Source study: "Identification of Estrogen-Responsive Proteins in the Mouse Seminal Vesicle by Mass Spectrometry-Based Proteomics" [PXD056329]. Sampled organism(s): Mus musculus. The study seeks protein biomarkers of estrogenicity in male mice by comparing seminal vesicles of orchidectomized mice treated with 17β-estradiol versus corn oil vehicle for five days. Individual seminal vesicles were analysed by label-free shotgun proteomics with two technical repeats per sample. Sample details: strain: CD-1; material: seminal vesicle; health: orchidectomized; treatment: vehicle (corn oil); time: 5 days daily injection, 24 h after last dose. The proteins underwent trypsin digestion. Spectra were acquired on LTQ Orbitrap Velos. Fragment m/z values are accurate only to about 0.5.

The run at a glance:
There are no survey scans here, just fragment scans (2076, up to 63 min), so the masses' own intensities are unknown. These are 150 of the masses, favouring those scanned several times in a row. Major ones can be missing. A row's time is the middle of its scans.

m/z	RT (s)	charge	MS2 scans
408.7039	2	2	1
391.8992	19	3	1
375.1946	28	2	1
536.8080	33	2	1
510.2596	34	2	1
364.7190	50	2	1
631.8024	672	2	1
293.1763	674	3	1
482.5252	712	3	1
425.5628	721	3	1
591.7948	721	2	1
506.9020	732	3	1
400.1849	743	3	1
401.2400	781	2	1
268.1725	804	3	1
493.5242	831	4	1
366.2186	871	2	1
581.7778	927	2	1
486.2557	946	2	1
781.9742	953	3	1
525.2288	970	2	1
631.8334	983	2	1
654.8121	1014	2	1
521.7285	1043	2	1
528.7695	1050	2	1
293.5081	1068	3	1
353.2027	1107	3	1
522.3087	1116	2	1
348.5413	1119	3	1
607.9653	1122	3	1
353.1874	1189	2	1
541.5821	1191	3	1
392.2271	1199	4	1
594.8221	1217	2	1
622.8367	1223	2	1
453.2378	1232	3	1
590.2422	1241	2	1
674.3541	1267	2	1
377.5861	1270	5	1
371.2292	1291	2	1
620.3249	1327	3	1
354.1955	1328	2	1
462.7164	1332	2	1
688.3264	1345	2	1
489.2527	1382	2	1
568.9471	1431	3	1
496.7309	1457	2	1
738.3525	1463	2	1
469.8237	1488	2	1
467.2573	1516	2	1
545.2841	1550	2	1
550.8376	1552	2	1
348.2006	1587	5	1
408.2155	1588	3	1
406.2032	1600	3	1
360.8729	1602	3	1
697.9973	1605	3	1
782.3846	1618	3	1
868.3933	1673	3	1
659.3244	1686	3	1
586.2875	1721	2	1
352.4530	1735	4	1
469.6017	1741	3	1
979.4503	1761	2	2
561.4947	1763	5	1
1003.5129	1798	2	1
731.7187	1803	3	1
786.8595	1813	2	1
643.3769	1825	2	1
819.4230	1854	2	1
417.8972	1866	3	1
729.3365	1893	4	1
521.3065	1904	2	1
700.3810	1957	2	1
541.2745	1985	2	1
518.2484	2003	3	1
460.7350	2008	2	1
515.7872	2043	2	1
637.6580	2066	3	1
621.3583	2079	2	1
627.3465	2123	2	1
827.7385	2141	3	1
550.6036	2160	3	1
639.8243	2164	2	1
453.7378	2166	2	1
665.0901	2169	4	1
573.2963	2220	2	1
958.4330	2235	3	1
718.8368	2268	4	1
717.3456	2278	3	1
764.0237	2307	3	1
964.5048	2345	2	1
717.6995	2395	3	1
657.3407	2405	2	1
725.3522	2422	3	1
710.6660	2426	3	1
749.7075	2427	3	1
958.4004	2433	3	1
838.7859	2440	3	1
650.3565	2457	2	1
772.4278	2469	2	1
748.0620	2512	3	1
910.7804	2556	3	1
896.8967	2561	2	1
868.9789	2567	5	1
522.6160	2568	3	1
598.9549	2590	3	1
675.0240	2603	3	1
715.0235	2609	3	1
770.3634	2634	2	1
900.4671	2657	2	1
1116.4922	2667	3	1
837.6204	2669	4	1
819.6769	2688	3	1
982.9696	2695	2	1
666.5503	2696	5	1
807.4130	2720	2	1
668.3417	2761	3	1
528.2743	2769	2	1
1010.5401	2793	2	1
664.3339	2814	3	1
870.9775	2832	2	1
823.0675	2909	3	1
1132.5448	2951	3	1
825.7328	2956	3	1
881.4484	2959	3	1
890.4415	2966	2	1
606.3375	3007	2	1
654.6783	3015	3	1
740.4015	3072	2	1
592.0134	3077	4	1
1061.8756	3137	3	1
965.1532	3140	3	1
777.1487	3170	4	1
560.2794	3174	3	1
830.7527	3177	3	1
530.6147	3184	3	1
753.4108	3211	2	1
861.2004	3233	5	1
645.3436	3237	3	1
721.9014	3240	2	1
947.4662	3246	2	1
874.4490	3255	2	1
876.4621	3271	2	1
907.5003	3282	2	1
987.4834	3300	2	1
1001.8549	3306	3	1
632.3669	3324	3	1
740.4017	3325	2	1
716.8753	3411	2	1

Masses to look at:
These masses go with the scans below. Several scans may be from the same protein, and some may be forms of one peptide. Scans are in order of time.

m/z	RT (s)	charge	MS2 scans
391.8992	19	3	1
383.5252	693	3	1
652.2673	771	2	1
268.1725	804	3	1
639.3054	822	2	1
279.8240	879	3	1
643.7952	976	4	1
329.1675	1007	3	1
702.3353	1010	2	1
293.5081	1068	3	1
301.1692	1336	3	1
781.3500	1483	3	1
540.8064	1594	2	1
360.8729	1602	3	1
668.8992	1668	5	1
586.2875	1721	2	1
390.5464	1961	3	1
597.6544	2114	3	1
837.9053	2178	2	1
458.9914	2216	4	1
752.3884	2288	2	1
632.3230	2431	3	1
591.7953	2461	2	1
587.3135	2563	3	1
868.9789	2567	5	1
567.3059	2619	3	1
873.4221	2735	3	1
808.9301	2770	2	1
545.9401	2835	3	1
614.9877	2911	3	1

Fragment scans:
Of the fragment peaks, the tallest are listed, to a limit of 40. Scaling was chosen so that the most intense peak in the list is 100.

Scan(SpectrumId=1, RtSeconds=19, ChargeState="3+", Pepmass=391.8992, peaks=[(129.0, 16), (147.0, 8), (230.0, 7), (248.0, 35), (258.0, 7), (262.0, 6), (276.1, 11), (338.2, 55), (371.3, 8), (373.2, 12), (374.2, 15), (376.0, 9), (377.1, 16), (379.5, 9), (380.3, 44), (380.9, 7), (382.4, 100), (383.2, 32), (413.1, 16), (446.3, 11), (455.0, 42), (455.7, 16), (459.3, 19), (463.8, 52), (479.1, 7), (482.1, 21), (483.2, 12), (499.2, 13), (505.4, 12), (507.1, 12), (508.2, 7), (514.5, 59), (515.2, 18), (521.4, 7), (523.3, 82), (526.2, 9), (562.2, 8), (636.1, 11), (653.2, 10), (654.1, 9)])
Rank 1: KQLELGKETK
P(correct): 99%
Other contenders: nothing close
Peak assignments: b2 2+ or y1-H2O at 129.0 | y1 at 147.0 | y2-H2O at 230.0 | y2 at 248.0 | y6 2+ at 338.2 | y3 at 377.1 | y8 2+ at 459.3 | b8 2+ at 463.8 | b4-NH3 at 482.1 | b4 at 499.2 | y4 or b9-H2O 2+ at 505.4 | b9 2+ at 514.5 | y9 2+ at 523.3 | y5 at 562.2

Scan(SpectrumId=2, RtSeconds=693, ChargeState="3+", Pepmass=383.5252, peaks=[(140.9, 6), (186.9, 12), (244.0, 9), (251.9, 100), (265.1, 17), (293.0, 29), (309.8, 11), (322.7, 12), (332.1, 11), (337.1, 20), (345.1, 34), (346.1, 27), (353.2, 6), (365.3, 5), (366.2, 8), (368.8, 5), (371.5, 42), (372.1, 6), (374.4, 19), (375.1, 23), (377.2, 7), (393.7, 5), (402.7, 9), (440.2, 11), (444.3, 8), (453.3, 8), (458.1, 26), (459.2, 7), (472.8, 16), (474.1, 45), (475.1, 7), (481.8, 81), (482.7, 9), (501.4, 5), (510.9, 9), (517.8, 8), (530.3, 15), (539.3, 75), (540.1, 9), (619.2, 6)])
Rank 1: ADKESC[Carbamidomethyl]LTPK
P(correct): 99%
Other contenders: nothing close
Peak assignments: b2 at 186.9 | y2 at 244.0 | y5 2+ at 309.8 | b6-H2O 2+ at 337.1 | y3 at 345.1 | y6 2+ at 353.2 | b7-H2O 2+ at 393.7 | b7 2+ at 402.7 | y4-H2O at 440.2 | b8 2+ at 453.3 | y4 at 458.1 | y4 isotope at 459.2 | y8-H2O 2+ at 472.8 | y8 2+ at 481.8 | y9-H2O 2+ at 530.3 | y9 2+ at 539.3

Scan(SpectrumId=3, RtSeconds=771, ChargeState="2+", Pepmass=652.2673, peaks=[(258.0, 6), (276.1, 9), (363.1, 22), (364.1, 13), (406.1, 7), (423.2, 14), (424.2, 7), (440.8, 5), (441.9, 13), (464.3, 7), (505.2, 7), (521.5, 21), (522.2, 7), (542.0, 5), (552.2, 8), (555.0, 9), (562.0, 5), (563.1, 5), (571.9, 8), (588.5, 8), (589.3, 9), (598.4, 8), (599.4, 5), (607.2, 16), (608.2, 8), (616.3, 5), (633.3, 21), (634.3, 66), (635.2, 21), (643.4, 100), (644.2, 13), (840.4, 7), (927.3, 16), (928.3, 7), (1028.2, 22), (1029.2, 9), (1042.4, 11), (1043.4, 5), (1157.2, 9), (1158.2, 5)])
Rank 1: C[Carbamidomethyl]TN[Deamidated]SC[Carbamidomethyl]KFEEK
P(correct): 95%
Other contenders: nothing close
Peak assignments: y2-H2O at 258.0 | y2 at 276.1 | y4 at 552.2 | b5-NH3 at 607.2 | b5-NH3 isotope at 608.2 | prec-H2O 2+ at 643.4 | y6 at 840.4 | y7 at 927.3 | y7 isotope at 928.3 | b8 at 1028.2 | b8 isotope at 1029.2 | y8 at 1042.4 | y8 isotope at 1043.4 | b9 at 1157.2 | b9 isotope at 1158.2

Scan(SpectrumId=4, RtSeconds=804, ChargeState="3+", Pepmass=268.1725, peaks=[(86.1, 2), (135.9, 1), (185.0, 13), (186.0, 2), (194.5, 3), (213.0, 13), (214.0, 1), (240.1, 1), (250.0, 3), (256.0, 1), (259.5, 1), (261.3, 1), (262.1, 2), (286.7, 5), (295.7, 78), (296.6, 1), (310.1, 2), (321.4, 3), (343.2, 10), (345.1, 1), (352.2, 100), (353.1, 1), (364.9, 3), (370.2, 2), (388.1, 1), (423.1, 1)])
Rank 1: VLSDKLK
P(correct): 90%
Other contenders: nothing close
Peak assignments: a2 at 185.0 | b2 at 213.0 | y5-H2O 2+ at 286.7 | y5 2+ at 295.7 | y6-H2O 2+ at 343.2 | y6 2+ at 352.2 | y3-H2O at 370.2

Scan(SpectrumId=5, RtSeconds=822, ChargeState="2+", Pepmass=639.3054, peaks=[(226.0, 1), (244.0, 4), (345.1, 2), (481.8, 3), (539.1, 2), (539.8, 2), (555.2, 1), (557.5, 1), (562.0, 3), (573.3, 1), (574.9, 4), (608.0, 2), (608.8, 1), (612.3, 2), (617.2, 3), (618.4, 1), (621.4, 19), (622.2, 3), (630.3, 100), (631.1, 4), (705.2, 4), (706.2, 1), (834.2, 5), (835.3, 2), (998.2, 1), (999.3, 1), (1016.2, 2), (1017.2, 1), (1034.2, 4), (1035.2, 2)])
Compared with scan 2, this peptide measures about 129.04 Da heavier. Recurring here: that scan's y2, y3, y8 2+ and y9 2+.
Rank 1: EADKESC[Carbamidomethyl]LTPK
P(correct): 99%
Other contenders: nothing close
Peak assignments: y2-H2O at 226.0 | y2 at 244.0 | y3 at 345.1 | y8 2+ at 481.8 | y9 2+ at 539.1 | y10 2+ at 574.9 | prec-H2O 2+ at 630.3 | y6 at 705.2 | y6 isotope at 706.2 | y7 at 834.2 | y7 isotope at 835.3 | b9-H2O at 1016.2 | b9 at 1034.2 | b9 isotope at 1035.2

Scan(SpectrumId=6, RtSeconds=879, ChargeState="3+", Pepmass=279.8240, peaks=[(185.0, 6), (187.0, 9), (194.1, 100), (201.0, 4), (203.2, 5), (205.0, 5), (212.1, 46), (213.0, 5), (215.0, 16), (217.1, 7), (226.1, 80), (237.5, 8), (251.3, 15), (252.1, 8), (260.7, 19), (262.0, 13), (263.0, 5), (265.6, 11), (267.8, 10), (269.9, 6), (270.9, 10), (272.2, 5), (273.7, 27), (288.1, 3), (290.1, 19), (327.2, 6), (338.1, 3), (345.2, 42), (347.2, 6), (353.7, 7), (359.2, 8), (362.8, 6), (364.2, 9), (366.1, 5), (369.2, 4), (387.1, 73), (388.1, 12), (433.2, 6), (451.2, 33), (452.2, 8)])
Rank 1: LHISPDR
P(correct): 98%
Other contenders: nothing close
Peak assignments: y3 2+ at 194.1 | b4 2+ at 226.1 | y4 2+ at 237.5 | b5-H2O 2+ at 265.6 | prec-H2O 3+ at 273.7 | y2 at 290.1 | b3 at 364.2 | y3 at 387.1 | y3 isotope at 388.1 | b4 at 451.2 | b4 isotope at 452.2

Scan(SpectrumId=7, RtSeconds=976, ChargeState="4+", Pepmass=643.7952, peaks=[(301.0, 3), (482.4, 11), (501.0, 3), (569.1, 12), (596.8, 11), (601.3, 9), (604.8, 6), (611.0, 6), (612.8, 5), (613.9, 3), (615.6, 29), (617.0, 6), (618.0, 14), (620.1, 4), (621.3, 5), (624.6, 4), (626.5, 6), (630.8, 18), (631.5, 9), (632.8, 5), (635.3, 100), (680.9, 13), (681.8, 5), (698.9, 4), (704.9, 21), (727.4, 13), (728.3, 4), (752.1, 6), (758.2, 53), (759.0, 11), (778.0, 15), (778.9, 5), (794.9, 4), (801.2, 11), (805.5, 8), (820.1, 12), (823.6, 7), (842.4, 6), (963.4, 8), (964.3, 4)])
Rank 1: NGEC[Carbamidomethyl]ATKKETC[Carbamidomethyl]TTKPGETC[Carbamidomethyl]MIR
P(correct): 99%
Other contenders: nothing close
Peak assignments: b3 at 301.0 | y8 2+ at 482.4 | y10 2+ at 596.8 | b11-H2O 2+ at 631.5 | y18 3+ at 704.9 | y12 2+ at 727.4 | y19 3+ at 758.2 | y13 2+ at 778.0 | y20 3+ at 801.2 | b14 2+ at 805.5 | y21 3+ at 820.1 | y14 2+ at 842.4 | y8 at 963.4 | y8 isotope at 964.3

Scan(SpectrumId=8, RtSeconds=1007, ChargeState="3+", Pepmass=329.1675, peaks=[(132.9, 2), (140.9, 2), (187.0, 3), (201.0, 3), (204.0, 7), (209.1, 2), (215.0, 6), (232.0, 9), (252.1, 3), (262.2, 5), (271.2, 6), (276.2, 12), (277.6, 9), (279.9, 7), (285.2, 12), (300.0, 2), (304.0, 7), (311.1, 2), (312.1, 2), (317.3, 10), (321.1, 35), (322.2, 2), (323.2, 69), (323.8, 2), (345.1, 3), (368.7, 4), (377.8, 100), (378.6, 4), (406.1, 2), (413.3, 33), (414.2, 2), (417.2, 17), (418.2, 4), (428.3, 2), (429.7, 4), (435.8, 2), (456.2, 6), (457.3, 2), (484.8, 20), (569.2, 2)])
Rank 1: C[Carbamidomethyl]ALSHLER
P(correct): 99%
Other contenders: nothing close
Peak assignments: a1 at 132.9 | a2 at 204.0 | b2 at 232.0 | b5-H2O 2+ or y7 3+ at 276.2 | y4 2+ at 277.6 | b5 2+ at 285.2 | y2 at 304.0 | y5 2+ at 321.1 | prec-H2O 3+ at 323.2 | b3 at 345.1 | y6 2+ at 377.8 | y7 2+ at 413.3 | y3 at 417.2 | y3 isotope at 418.2 | b5 at 569.2

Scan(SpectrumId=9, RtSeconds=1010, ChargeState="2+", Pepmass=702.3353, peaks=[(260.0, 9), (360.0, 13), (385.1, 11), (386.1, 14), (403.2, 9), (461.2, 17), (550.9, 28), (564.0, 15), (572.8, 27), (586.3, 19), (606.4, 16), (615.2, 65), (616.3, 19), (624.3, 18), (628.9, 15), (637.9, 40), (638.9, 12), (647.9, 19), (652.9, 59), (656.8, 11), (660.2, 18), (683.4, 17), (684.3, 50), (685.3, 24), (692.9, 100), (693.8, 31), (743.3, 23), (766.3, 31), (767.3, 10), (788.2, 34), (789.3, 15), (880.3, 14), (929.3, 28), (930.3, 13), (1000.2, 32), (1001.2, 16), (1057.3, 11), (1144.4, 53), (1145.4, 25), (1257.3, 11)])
Rank 1: VC[Carbamidomethyl]SQYAAYGKEK
P(correct): 99%
Other contenders: nothing close
Peak assignments: b2 at 260.0 | y3-H2O at 386.1 | y4 at 461.2 | y10 2+ at 572.8 | y5 at 624.3 | b5 at 637.9 | b5 isotope at 638.9 | y11 2+ at 652.9 | prec-H2O 2+ at 692.9 | y7 at 766.3 | y7 isotope at 767.3 | y8 at 929.3 | y8 isotope at 930.3 | b9 at 1000.2 | b9 isotope at 1001.2 | y9 at 1057.3 | y10 at 1144.4 | y10 isotope at 1145.4 | b11 at 1257.3

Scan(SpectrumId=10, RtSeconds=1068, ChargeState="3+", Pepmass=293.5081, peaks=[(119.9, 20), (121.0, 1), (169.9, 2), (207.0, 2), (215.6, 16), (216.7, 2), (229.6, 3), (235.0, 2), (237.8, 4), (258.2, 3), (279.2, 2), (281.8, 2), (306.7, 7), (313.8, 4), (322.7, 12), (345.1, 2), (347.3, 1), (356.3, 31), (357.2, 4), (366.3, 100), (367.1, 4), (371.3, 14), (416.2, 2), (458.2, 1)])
Rank 1: FSEVLKR
P(correct): 95%
Other contenders: nothing close
Peak assignments: imm. F at 119.9 | y5 3+ at 215.6 | b2 at 235.0 | y4 2+ at 258.2 | y5-H2O 2+ at 313.8 | y5 2+ at 322.7 | y6 2+ at 366.3 | y3 at 416.2

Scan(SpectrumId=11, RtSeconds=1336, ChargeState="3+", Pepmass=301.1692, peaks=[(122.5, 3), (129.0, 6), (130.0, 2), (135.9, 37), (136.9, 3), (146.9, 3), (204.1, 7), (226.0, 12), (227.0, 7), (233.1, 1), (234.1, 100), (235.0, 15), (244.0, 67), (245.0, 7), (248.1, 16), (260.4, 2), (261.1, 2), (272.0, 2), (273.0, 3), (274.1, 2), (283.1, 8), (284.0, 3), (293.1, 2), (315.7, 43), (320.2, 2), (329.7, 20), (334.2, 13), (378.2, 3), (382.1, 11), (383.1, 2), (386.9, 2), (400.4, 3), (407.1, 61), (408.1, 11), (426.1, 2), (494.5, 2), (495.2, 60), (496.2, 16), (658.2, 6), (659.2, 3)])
Rank 1: PHFLYPK
P(correct): 99%
Other contenders: nothing close
Peak assignments: y2 2+ at 122.5 | y1-H2O at 129.0 | imm. Y at 135.9 | y1 at 146.9 | y3 2+ at 204.1 | y2-H2O at 226.0 | y2 at 244.0 | b4 2+ at 248.1 | b5 2+ at 329.7 | y5 2+ at 334.2 | b6 2+ at 378.2 | b3 at 382.1 | b3 isotope at 383.1 | y3 at 407.1 | y3 isotope at 408.1 | b4 at 495.2 | b4 isotope at 496.2 | b5 at 658.2 | b5 isotope at 659.2

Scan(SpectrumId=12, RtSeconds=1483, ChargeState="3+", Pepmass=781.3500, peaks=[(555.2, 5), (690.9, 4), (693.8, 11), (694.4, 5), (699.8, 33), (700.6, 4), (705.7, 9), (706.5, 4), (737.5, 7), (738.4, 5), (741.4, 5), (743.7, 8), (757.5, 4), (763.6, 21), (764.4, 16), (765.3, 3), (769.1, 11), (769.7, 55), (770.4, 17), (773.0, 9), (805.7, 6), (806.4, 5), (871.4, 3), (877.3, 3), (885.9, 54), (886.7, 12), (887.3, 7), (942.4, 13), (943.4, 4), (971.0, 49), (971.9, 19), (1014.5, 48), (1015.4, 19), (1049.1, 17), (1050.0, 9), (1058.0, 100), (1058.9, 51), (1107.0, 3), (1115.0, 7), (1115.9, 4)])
Rank 1: LNSSGIC[Carbamidomethyl]ETAETSC[Carbamidomethyl]EATNNRK
P(correct): 90%
Other contenders: nothing close
Peak assignments: b6-NH3 at 555.2 | y12 2+ at 690.9 | y19 3+ at 705.7 | y13 2+ at 741.4 | y20 3+ at 743.7 | y15 2+ at 885.9 | y16 2+ at 942.4 | y17 2+ at 971.0 | y18 2+ at 1014.5 | y19-H2O 2+ at 1049.1 | y19 2+ at 1058.0 | y20 2+ at 1115.0

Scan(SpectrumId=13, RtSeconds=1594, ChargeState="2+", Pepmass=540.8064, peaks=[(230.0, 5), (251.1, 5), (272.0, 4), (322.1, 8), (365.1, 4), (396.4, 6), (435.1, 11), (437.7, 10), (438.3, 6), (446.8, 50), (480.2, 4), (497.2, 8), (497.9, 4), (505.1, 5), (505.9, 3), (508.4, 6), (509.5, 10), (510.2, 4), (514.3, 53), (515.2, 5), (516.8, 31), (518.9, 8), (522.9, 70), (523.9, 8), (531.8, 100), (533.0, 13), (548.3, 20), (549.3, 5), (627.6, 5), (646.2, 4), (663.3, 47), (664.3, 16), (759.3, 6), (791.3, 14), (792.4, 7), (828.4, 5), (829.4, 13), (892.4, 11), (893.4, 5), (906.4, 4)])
Rank 1: STTKDLLFR
P(correct): 99%
Other contenders: nothing close
Peak assignments: b3-H2O at 272.0 | y2 at 322.1 | y6 2+ at 396.4 | y3 at 435.1 | y7-H2O 2+ at 437.7 | y7 2+ at 446.8 | y8 2+ at 497.2 | a5 at 505.1 | prec-H2O 2+ at 531.8 | y4 at 548.3 | y4 isotope at 549.3 | y5 at 663.3 | y5 isotope at 664.3 | b7 at 759.3 | y6 at 791.3 | y6 isotope at 792.4 | y7 at 892.4 | y7 isotope at 893.4 | b8 at 906.4

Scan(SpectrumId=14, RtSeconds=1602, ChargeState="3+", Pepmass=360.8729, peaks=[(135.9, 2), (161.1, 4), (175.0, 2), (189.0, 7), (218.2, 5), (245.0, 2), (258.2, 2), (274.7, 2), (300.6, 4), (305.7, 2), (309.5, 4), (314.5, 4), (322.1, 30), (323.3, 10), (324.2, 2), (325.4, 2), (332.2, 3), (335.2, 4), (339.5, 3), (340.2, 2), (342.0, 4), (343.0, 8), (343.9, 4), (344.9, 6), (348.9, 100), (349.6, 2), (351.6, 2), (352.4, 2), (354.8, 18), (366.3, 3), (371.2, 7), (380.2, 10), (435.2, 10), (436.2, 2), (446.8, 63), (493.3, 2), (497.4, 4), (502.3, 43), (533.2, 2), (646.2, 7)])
The same neutral mass as scan 13, in a different charge state and at about the same time. Shared peaks include that scan's y2, y3, y7 2+ and y8 2+.
Rank 1: STTKDLLFR
P(correct): 99%
Other contenders: nothing close
Peak assignments: a2 at 161.1 | y1 at 175.0 | b2 at 189.0 | y2 at 322.1 | prec-H2O 3+ at 354.8 | b7 2+ at 380.2 | y3 at 435.2 | y3 isotope at 436.2 | y7 2+ at 446.8 | y8 2+ at 497.4 | b5 at 533.2 | b6 at 646.2

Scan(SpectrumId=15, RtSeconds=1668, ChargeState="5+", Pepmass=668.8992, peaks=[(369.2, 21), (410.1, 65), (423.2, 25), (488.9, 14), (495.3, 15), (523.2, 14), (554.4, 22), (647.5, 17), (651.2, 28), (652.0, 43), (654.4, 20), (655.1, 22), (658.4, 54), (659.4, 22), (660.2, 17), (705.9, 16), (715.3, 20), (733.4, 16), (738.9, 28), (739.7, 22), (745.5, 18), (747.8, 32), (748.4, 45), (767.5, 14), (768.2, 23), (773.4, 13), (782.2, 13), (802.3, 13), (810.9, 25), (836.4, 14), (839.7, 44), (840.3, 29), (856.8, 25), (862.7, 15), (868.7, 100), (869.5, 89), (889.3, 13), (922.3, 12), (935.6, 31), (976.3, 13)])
Rank 1: SKHPSSISSESFHEESSSSSEMSSSGGHFGLK
P(correct): 90%
Other contenders: nothing close
Peak assignments: b7 2+ at 369.2 | y10 2+ at 488.9 | y11 2+ at 554.4 | y6 at 658.4 | y6 isotope at 659.4 | y14 2+ at 705.9 | y7 at 715.3 | y21 3+ at 738.9 | b21 3+ at 745.5 | y8 at 802.3 | y23 3+ at 810.9 | y17 2+ at 836.4 | y24 3+ at 839.7 | y25 3+ at 868.7 | b17 2+ at 922.3 | y27 3+ at 935.6 | y10 at 976.3

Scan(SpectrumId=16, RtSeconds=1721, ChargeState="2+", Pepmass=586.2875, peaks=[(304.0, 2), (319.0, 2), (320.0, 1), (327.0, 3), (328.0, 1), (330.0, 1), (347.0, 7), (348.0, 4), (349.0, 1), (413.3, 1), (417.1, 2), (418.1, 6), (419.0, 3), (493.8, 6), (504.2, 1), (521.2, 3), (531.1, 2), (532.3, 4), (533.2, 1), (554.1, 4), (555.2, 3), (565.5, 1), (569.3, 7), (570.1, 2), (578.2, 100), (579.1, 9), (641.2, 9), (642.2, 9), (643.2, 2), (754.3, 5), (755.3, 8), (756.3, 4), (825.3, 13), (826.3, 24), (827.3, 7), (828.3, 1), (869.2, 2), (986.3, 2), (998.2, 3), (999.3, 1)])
Compared with scan 8, the neutral mass is about 186.08 Da heavier. Recurring here: that scan's y2 and y3. Moved by the same mass: scan 8's b2 to 418.1 (b3 here), b3 to 531.1 (b4 here), b5 to 755.3 (b6 here).
Rank 1: WC[Carbamidomethyl]ALSHLER
P(correct): 99%
Other contenders: nothing close
Peak assignments: y2 at 304.0 | a2 at 319.0 | b2 at 347.0 | y3 at 417.1 | b3 at 418.1 | b4 at 531.1 | y4 at 554.1 | prec-NH3 2+ at 578.2 | y5 at 641.2 | y6 at 754.3 | b6 at 755.3 | b6 isotope at 756.3 | y7 at 825.3

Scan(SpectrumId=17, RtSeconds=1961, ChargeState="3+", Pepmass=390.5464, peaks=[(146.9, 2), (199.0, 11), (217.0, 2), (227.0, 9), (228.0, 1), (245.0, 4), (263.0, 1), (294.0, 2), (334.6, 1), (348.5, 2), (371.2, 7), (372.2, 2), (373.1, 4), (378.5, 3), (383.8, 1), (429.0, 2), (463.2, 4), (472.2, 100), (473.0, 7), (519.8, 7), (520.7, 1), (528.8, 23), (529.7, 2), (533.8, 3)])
Rank 1: EERGLLAEPR
P(correct): 55%
Other contenders: something unlisted 45%
Peak assignments: b3-H2O 2+ at 199.0 | y7 2+ at 378.5 | y4 or b4 at 472.2

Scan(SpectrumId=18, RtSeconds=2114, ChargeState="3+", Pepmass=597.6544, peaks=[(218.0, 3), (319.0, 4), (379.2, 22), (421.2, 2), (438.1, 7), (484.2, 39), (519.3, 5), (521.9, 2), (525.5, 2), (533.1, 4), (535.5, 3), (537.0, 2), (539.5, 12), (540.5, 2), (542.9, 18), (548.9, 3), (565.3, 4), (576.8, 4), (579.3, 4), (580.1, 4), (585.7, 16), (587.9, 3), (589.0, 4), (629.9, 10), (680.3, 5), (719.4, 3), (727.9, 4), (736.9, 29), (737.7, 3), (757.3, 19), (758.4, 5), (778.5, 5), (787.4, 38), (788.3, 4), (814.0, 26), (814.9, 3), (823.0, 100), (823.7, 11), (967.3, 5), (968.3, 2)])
Rank 1: TKAQSVIDKASETLTAQ
P(correct): 99%
Other contenders: nothing close
Peak assignments: y2 at 218.0 | y3 at 319.0 | b10 2+ at 521.9 | y5 at 533.1 | b11 2+ at 565.3 | y11 2+ at 589.0 | b12 2+ at 629.9 | b13 2+ at 680.3 | b14 2+ or y14-H2O 2+ at 736.9 | b15-H2O 2+ at 778.5 | b15 2+ at 787.4 | b16-H2O 2+ at 814.0 | b16 2+ at 823.0

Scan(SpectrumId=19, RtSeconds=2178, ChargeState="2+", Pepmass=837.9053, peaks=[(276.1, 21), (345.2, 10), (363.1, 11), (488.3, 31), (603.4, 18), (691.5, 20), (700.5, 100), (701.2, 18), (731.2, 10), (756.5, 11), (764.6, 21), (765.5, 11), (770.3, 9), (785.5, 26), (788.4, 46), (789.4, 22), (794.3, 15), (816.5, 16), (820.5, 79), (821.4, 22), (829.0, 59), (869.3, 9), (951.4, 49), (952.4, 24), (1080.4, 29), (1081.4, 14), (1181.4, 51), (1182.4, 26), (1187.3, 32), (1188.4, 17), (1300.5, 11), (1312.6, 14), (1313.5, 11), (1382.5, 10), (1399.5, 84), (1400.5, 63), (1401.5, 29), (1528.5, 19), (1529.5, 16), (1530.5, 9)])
Rank 1: FQSMTEYGKDLVEK
P(correct): 99%
Other contenders: nothing close
Peak assignments: y2 or b2 at 276.1 | b3-H2O at 345.2 | b3 at 363.1 | y4 at 488.3 | y5 at 603.4 | y12 2+ or b12 2+ at 700.5 | y6 at 731.2 | y13 2+ or b13 2+ at 764.6 | y7-H2O at 770.3 | y7 at 788.4 | y7 isotope at 789.4 | prec-H2O 2+ at 829.0 | b7-H2O at 869.3 | y8 at 951.4 | y8 isotope at 952.4 | y9 at 1080.4 | y9 isotope at 1081.4 | y10 at 1181.4 | y10 isotope at 1182.4 | b10 at 1187.3 | b10 isotope at 1188.4 | b11 at 1300.5 | y11 at 1312.6 | y11 isotope at 1313.5 | b12-NH3 or y12-NH3 at 1382.5 | y12 at 1399.5 | y12 isotope at 1400.5 | b13 at 1528.5 | b13 isotope at 1529.5

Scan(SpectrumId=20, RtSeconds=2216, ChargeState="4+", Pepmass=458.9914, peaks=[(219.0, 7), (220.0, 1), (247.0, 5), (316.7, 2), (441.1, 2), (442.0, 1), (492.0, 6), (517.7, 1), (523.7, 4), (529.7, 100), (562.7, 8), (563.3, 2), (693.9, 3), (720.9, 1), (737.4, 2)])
Rank 1: FVLSSGKFYGDLEKDK
P(correct): 90%
Other contenders: nothing close
Peak assignments: a2 at 219.0 | b2 at 247.0 | y13 3+ at 492.0 | y14 3+ at 529.7 | y15 3+ at 562.7 | y12 2+ at 693.9 | y13 2+ at 737.4

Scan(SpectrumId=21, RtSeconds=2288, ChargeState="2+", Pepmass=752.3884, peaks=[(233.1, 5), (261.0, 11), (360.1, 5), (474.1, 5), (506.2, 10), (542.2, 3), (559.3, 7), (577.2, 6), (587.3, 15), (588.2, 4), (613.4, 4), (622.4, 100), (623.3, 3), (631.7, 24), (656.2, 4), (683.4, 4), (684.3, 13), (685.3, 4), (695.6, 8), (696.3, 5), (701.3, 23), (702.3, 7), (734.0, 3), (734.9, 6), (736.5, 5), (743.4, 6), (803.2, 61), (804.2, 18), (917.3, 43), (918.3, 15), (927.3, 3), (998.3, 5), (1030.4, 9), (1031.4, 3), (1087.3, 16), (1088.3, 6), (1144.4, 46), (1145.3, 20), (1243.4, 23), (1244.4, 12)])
Rank 1: IFVGGLNPEATEEK
P(correct): 99%
Other contenders: nothing close
Peak assignments: a2 at 233.1 | b2 at 261.0 | b3 at 360.1 | b5 at 474.1 | y4 at 506.2 | a6 at 559.3 | y5 at 577.2 | b6 at 587.3 | b6 isotope at 588.2 | y12 2+ at 622.4 | b7-H2O at 683.4 | b7-NH3 at 684.3 | b7-NH3 isotope at 685.3 | y13 2+ at 695.6 | b7 at 701.3 | b7 isotope at 702.3 | prec-H2O 2+ at 743.4 | y7 at 803.2 | y7 isotope at 804.2 | y8 at 917.3 | y8 isotope at 918.3 | b9 at 927.3 | b10 at 998.3 | y9 at 1030.4 | y9 isotope at 1031.4 | y10 at 1087.3 | y10 isotope at 1088.3 | y11 at 1144.4 | y11 isotope at 1145.3 | y12 at 1243.4 | y12 isotope at 1244.4

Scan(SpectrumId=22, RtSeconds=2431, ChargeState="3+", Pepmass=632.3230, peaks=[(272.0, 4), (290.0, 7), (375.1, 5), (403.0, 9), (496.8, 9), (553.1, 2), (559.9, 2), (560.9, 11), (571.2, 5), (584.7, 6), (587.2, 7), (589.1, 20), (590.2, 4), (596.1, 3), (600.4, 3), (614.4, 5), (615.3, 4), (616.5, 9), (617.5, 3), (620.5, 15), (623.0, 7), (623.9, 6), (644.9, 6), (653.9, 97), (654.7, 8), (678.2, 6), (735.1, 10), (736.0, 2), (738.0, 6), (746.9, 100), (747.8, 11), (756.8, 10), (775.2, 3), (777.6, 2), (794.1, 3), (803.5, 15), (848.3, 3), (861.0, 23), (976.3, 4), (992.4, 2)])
Rank 1: [Acetyl]-MAASWRLHC[Carbamidomethyl]NQPLLR
P(correct): 75%
Other contenders: something unlisted 25%
Peak assignments: b4 at 403.0 | b5-H2O at 571.2 | b5 at 589.1 | b5 isotope at 590.2 | y10 2+ at 653.9 | y11 2+ at 746.9 | b14 2+ at 861.0

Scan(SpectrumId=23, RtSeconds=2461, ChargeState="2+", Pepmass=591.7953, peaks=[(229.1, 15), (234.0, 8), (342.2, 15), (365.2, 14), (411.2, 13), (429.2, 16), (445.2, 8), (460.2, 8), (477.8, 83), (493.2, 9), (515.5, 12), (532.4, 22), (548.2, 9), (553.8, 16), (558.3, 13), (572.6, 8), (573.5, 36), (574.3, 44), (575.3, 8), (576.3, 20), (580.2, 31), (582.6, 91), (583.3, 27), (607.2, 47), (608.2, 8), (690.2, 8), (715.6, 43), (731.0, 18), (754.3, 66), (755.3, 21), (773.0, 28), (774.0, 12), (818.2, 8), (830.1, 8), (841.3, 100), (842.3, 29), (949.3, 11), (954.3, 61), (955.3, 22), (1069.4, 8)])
Rank 1: LDLSFNQMSK
P(correct): 99%
Other contenders: nothing close
Peak assignments: b2 at 229.1 | y2 at 234.0 | b3 at 342.2 | y3 at 365.2 | b4-H2O at 411.2 | b4 at 429.2 | y8 2+ at 477.8 | y4 at 493.2 | a5 at 548.2 | b5-H2O at 558.3 | b5 at 576.3 | prec-H2O 2+ at 582.6 | y5 at 607.2 | y5 isotope at 608.2 | b6 at 690.2 | y6 at 754.3 | y6 isotope at 755.3 | b7 at 818.2 | y7 at 841.3 | y7 isotope at 842.3 | b8 at 949.3 | y8 at 954.3 | y8 isotope at 955.3 | y9 at 1069.4

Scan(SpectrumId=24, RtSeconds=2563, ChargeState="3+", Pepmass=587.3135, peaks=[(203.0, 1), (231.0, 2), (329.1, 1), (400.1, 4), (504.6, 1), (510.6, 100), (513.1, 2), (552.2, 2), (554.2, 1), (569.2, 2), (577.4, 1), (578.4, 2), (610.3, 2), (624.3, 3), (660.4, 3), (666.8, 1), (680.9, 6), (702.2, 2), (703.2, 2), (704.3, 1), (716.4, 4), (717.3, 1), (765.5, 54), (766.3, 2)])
Rank 1: VMPICLPSKDYIAPGR
P(correct): 90%
Other contenders: nothing close
Peak assignments: y4 at 400.1 | y14 3+ at 510.6 | y5 at 513.1 | b11 2+ at 624.3 | y12 2+ at 660.4 | b12 2+ at 680.9 | b13 2+ at 716.4 | y14 2+ at 765.5

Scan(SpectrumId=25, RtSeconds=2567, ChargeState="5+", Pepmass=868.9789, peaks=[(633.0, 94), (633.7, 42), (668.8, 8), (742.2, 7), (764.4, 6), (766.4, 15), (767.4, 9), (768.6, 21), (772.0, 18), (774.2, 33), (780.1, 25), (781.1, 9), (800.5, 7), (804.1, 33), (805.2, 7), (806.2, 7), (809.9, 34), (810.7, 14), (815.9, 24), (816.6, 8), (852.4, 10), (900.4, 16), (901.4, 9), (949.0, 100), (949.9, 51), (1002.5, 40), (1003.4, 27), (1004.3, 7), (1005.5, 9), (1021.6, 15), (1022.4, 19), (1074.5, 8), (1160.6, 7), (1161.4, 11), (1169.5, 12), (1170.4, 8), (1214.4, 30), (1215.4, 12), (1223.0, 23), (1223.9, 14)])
Rank 1: none found

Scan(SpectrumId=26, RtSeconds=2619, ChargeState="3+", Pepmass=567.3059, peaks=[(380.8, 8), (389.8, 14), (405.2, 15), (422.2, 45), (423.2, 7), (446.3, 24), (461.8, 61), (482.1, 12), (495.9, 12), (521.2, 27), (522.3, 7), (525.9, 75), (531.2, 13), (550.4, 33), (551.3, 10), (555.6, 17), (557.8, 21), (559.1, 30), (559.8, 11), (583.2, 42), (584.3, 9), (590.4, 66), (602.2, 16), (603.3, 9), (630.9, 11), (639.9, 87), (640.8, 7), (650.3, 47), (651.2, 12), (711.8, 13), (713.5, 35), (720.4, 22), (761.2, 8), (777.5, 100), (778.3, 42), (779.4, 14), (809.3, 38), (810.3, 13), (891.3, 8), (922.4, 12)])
Rank 1: RPDITPELQEVFQK
P(correct): 99%
Other contenders: nothing close
Peak assignments: y6-H2O 2+ at 380.8 | y6 2+ at 389.8 | b7 2+ or y3-NH3 at 405.2 | y3 at 422.2 | y3 isotope at 423.2 | y7 2+ at 446.3 | b8 2+ at 461.8 | b4 at 482.1 | y4 at 521.2 | y4 isotope at 522.3 | b9 2+ at 525.9 | y9 2+ at 559.1 | b5 at 583.2 | b5 isotope at 584.3 | b10 2+ at 590.4 | b11-H2O 2+ at 630.9 | b11 2+ at 639.9 | y5 at 650.3 | y5 isotope at 651.2 | b12 2+ at 713.5 | b13 2+ at 777.5 | y6 at 778.3 | y6 isotope at 779.4 | b7 at 809.3 | b7 isotope at 810.3 | y7 at 891.3 | b8 at 922.4

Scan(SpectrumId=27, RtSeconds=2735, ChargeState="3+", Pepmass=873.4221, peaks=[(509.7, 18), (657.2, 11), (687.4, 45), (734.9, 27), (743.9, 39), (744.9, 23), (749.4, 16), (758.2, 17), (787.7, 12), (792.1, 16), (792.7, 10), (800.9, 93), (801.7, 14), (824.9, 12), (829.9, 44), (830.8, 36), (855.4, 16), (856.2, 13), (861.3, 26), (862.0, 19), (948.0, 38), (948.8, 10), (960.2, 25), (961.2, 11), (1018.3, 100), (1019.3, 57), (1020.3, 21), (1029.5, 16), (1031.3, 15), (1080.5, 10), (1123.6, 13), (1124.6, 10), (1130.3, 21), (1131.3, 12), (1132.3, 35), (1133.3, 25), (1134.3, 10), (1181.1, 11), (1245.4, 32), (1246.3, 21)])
Rank 1: GAEDSTYHVAVDKLNPYTAYTFR
P(correct): 99%
Other contenders: nothing close
Peak assignments: y8 2+ at 509.7 | y5 at 657.2 | y11 2+ or b13 2+ at 687.4 | b14 2+ at 743.9 | y19 3+ at 749.4 | y6 at 758.2 | y20 3+ at 787.7 | b15 2+ at 800.9 | y14 2+ at 829.9 | b8 at 861.3 | y16 2+ at 948.0 | b9 at 960.2 | b9 isotope at 961.2 | y8 at 1018.3 | y8 isotope at 1019.3 | y17 2+ at 1029.5 | b10 at 1031.3 | y19 2+ at 1123.6 | b11 at 1130.3 | b11 isotope at 1131.3 | y9 at 1132.3 | y9 isotope at 1133.3 | y20 2+ at 1181.1 | y10 or b12 at 1245.4

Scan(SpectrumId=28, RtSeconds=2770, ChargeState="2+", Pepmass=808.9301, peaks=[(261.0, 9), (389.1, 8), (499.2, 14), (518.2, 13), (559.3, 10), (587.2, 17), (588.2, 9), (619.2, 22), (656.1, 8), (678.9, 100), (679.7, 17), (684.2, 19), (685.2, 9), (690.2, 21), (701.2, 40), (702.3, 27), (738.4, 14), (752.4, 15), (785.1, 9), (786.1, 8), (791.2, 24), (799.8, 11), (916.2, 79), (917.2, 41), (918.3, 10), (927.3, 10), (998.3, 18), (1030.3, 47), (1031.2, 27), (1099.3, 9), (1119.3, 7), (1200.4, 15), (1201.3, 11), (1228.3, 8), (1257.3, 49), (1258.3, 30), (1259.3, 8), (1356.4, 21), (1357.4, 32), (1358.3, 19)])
Compared with scan 21, the neutral mass is about 113.08 Da heavier. Shared peaks include that scan's b2, b6, b7, b9 and b10. Shifted by that mass: that scan's y4 to 619.2 (y5 here), y5 to 690.2 (y6 here), y7 to 916.2 (y8 here), y8 to 1030.3 (y9 here), y10 to 1200.4 (y11 here).
Rank 1: IFVGGLNPEATEEKI
P(correct): 99%
Other contenders: nothing close
Peak assignments: b2 at 261.0 | y4 at 518.2 | a6 at 559.3 | b6 at 587.2 | y5 at 619.2 | y13 2+ at 678.9 | b7-NH3 at 684.2 | b7-NH3 isotope at 685.2 | y6 at 690.2 | b7 at 701.2 | y14 2+ at 752.4 | prec-H2O 2+ at 799.8 | y8 at 916.2 | y8 isotope at 917.2 | b9 at 927.3 | b10 at 998.3 | y9 at 1030.3 | y9 isotope at 1031.2 | b11 at 1099.3 | y11 at 1200.4 | y11 isotope at 1201.3 | b12 at 1228.3 | y12 at 1257.3 | y12 isotope at 1258.3 | y13 at 1356.4 | b13 at 1357.4 | b13 isotope at 1358.3

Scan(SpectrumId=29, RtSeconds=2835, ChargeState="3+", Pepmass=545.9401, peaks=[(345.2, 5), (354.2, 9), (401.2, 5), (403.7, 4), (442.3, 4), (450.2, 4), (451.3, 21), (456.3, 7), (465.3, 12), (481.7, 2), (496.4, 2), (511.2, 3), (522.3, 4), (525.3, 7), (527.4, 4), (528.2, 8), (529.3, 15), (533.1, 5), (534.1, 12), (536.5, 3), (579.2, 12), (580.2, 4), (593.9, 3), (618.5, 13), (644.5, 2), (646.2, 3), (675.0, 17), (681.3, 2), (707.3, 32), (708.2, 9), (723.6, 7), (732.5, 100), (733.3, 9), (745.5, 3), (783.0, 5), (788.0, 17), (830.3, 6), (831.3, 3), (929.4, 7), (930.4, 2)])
Rank 1: ATDLKDWVQETMAK
P(correct): 99%
Other contenders: nothing close
Peak assignments: y6 2+ at 354.2 | b4 at 401.2 | y7 2+ at 403.7 | y4 at 450.2 | b8 2+ at 465.3 | b5-H2O at 511.2 | b5 at 529.3 | y5 at 579.2 | y5 isotope at 580.2 | b10 2+ at 593.9 | y10 2+ at 618.5 | y11 2+ at 675.0 | y6 at 707.3 | y6 isotope at 708.2 | y12 2+ at 732.5 | b13 2+ at 745.5 | y13 2+ at 783.0 | b7 at 830.3 | b7 isotope at 831.3 | b8 at 929.4 | b8 isotope at 930.4

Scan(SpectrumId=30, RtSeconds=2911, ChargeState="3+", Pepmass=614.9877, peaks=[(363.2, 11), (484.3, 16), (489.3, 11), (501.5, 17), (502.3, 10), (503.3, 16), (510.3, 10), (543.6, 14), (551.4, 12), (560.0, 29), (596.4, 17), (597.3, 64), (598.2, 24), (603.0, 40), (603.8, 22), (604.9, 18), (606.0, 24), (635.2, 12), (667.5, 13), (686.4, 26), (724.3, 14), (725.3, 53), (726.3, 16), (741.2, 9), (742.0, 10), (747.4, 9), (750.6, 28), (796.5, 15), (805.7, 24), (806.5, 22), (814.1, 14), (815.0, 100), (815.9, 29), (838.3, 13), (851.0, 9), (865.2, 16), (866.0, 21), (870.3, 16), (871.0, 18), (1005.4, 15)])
Rank 1: LTEQYKELLQSFQ[Deamidated]SK
P(correct): 95%
Other contenders: nothing close
Peak assignments: y3 at 363.2 | b8 2+ at 503.3 | y4 at 510.3 | b9 2+ at 560.0 | y5 at 597.3 | y5 isotope at 598.2 | b5 at 635.2 | b11 2+ at 667.5 | y11 2+ at 686.4 | y6 at 725.3 | y6 isotope at 726.3 | b12 2+ or y12-H2O 2+ at 741.2 | y12 2+ at 750.6 | b13-H2O 2+ at 796.5 | y13 2+ at 815.0 | y7 at 838.3 | b8 at 1005.4

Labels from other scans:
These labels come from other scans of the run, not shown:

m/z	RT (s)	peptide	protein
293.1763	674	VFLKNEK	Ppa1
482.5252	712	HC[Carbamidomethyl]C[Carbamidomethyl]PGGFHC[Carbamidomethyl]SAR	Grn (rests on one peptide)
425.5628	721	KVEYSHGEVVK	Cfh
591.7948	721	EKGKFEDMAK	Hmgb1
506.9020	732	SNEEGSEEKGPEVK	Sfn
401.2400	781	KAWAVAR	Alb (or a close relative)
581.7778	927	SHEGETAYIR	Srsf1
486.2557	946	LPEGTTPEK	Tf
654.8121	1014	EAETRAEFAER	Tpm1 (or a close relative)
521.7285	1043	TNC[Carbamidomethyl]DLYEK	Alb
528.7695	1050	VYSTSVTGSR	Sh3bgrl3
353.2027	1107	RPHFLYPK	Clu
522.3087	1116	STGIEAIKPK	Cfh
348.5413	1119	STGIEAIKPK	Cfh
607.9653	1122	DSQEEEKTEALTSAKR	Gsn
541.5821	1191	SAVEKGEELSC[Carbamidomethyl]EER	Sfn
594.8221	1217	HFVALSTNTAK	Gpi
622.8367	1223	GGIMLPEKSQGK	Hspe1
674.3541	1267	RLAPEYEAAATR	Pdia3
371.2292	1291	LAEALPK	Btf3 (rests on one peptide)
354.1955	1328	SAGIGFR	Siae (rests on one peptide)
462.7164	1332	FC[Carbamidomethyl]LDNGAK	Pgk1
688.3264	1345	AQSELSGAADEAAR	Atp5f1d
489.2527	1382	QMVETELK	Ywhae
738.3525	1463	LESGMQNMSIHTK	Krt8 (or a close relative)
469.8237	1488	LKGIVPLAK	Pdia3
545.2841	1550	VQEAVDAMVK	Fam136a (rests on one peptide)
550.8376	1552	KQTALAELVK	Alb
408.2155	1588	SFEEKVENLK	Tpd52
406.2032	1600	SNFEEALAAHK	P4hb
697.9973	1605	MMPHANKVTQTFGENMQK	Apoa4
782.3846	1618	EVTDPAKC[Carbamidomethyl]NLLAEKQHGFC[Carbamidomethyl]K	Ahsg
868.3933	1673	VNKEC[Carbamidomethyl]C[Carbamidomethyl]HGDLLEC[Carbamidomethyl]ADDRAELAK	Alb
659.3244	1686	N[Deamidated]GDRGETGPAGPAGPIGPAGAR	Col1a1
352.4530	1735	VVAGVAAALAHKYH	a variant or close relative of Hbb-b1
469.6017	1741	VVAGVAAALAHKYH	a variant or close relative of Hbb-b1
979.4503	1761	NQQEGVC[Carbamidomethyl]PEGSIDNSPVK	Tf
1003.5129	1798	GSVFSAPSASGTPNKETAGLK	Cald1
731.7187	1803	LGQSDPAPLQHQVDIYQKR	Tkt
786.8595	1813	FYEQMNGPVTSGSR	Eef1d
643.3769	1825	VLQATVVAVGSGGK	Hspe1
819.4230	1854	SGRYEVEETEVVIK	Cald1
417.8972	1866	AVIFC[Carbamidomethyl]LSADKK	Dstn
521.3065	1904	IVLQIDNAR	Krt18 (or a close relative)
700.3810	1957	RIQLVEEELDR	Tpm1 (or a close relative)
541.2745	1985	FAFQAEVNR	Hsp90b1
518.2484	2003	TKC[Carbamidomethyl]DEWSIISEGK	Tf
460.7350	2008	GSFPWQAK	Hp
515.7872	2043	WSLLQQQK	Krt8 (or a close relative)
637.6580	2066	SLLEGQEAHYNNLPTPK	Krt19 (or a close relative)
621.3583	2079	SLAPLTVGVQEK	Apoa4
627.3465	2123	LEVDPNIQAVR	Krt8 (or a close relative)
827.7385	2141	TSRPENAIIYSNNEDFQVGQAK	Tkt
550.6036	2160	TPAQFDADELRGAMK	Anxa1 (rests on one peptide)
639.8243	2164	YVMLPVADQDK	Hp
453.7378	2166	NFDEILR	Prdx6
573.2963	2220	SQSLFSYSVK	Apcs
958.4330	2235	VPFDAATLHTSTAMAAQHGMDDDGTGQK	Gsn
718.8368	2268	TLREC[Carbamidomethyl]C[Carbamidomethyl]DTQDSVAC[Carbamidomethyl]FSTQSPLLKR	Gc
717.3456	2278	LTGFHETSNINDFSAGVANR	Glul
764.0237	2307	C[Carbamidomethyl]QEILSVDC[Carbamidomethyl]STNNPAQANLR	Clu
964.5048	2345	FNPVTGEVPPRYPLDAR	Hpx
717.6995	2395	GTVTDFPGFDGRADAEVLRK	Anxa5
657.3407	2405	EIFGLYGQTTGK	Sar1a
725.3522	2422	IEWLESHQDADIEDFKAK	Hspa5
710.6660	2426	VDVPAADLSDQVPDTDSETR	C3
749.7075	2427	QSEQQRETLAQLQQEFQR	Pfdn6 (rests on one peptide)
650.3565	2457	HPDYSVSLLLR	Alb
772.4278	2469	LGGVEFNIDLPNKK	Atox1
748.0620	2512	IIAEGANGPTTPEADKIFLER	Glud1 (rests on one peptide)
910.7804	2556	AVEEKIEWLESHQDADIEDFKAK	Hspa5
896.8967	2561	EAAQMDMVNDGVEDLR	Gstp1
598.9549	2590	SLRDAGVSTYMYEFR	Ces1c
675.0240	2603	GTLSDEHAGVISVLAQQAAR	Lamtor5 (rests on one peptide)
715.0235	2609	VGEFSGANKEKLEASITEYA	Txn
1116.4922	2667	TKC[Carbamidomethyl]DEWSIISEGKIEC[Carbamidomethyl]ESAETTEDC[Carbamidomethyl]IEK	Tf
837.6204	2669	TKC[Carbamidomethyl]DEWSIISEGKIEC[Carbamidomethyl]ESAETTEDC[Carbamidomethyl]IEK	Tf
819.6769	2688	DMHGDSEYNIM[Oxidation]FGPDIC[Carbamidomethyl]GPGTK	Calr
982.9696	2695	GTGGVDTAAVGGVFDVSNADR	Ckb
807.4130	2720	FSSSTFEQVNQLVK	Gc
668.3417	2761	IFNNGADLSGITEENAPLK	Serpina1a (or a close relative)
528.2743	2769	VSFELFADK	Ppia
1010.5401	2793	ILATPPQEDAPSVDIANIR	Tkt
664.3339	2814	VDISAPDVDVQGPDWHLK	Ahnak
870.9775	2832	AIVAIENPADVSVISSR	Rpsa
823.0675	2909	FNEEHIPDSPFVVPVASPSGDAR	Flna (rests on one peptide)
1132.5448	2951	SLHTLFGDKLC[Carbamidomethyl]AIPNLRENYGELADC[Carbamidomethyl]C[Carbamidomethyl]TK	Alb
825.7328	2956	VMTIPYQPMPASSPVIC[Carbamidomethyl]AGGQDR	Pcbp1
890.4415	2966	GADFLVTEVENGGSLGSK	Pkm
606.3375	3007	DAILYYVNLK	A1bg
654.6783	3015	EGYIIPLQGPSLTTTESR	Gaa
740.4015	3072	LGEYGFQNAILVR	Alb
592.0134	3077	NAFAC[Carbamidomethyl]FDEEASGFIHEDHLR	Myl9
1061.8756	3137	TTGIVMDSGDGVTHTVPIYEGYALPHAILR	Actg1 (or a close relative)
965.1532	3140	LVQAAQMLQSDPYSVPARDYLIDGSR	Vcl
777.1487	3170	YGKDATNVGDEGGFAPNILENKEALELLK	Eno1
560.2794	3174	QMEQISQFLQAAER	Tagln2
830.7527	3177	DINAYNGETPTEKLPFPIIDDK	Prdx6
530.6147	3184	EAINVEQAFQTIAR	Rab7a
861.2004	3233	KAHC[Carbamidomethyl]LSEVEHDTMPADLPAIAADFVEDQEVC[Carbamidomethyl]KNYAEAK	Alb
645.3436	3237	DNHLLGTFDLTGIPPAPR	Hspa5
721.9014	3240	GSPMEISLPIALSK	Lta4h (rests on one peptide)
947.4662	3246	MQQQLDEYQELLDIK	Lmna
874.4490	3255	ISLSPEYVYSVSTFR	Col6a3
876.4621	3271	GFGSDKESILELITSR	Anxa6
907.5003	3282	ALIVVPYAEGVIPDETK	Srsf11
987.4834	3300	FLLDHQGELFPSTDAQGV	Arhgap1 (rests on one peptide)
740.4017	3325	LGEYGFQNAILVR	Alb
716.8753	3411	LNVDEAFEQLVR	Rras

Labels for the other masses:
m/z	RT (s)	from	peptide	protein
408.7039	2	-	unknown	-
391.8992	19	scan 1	KQLELGKETK	Orm1
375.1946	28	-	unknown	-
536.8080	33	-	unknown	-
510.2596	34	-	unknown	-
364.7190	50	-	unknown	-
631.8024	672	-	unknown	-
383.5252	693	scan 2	ADKESC[Carbamidomethyl]LTPK	Alb
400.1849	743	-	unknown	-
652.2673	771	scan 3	C[Carbamidomethyl]TN[Deamidated]SC[Carbamidomethyl]KFEEK	Pate6
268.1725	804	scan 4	VLSDKLK	Tpm1
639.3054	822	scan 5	EADKESC[Carbamidomethyl]LTPK	Alb
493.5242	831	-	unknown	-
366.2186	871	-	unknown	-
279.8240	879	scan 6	LHISPDR	Mif
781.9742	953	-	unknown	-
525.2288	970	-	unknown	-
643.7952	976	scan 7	NGEC[Carbamidomethyl]ATKKETC[Carbamidomethyl]TTKPGETC[Carbamidomethyl]MIR	Pate6
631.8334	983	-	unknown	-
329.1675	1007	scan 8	C[Carbamidomethyl]ALSHLER	Tf
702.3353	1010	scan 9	VC[Carbamidomethyl]SQYAAYGKEK	Gc
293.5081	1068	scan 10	FSEVLKR	Ckb
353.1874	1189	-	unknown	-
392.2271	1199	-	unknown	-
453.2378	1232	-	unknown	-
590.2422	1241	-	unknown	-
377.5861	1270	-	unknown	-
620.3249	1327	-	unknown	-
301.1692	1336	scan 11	PHFLYPK	Clu
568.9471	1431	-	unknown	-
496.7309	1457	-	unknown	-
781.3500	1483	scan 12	LNSSGIC[Carbamidomethyl]ETAETSC[Carbamidomethyl]EATNNRK	Pate14
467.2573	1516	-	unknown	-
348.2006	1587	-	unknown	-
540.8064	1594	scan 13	STTKDLLFR	Tf
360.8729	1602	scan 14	STTKDLLFR	Tf
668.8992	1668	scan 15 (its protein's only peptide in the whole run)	SKHPSSISSESFHEESSSSSEMSSSGGHFGLK	Svs5 (rests on one peptide)
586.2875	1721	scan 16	WC[Carbamidomethyl]ALSHLER	Tf
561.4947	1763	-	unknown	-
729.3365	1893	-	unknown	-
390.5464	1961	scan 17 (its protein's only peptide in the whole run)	EERGLLAEPR (uncertain)	Map1a, if the peptide is right (rests on one peptide)
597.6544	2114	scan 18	TKAQSVIDKASETLTAQ	a variant or close relative of Apoa1
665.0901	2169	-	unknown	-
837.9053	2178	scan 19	FQSMTEYGKDLVEK	Apoa2
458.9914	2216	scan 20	FVLSSGKFYGDLEKDK	Calr
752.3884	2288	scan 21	IFVGGLNPEATEEK	Hnrnpab
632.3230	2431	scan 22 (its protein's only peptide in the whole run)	[Acetyl]-MAASWRLHC[Carbamidomethyl]NQPLLR (uncertain)	Pdhx, if the peptide is right (rests on one peptide)
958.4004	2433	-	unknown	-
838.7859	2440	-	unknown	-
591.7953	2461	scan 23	LDLSFNQMSK	Lum
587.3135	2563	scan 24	VMPICLPSKDYIAPGR	Hp
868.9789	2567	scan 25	unknown	-
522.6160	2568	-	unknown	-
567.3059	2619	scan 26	RPDITPELQEVFQK	Orm1
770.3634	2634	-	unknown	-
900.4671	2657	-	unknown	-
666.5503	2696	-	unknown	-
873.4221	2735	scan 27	GAEDSTYHVAVDKLNPYTAYTFR	Lifr
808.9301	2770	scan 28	IFVGGLNPEATEEKI	Hnrnpab
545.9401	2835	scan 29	ATDLKDWVQETMAK	Hp
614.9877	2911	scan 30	LTEQYKELLQSFQ[Deamidated]SK	Clu
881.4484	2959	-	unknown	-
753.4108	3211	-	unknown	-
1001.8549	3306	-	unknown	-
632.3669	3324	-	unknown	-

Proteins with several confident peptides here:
- Scans 1 and 26: 2 peptides of Alpha-1-acid glycoprotein (Orm1, Q91X23). These scans cover residues 149-162 and 190-199 of its 207 residues.
- Scans 2 and 5: 2 peptides of Albumin (Alb, P07724). These scans cover residues 195-205 of its 608 residues.
- Scans 3 and 7: 2 peptides of Prostate and testis expressed 6 (Pate6, Q9CQB8). These scans cover residues 30-51 and 69-78 of its 106 residues.
- Scans 8, 13, 14 and 16: 3 peptides of Serotransferrin (Tf, Q921I1). These scans cover residues 362-370 and 642-650 of its 697 residues.
- Scans 11 and 30: 2 peptides of Clusterin (Clu, Q06890). These scans cover residues 215-221 and 336-350 of its 448 residues.
- Scans 21 and 28: 2 peptides of Heterogeneous nuclear ribonucleoprotein A/B (Hnrnpab, Q99020). These scans cover residues 161-175 of its 285 residues.
- Scans 24 and 29: 2 peptides of Haptoglobin (Hp, Q61646). These scans cover residues 203-218 and 333-346 of its 347 residues.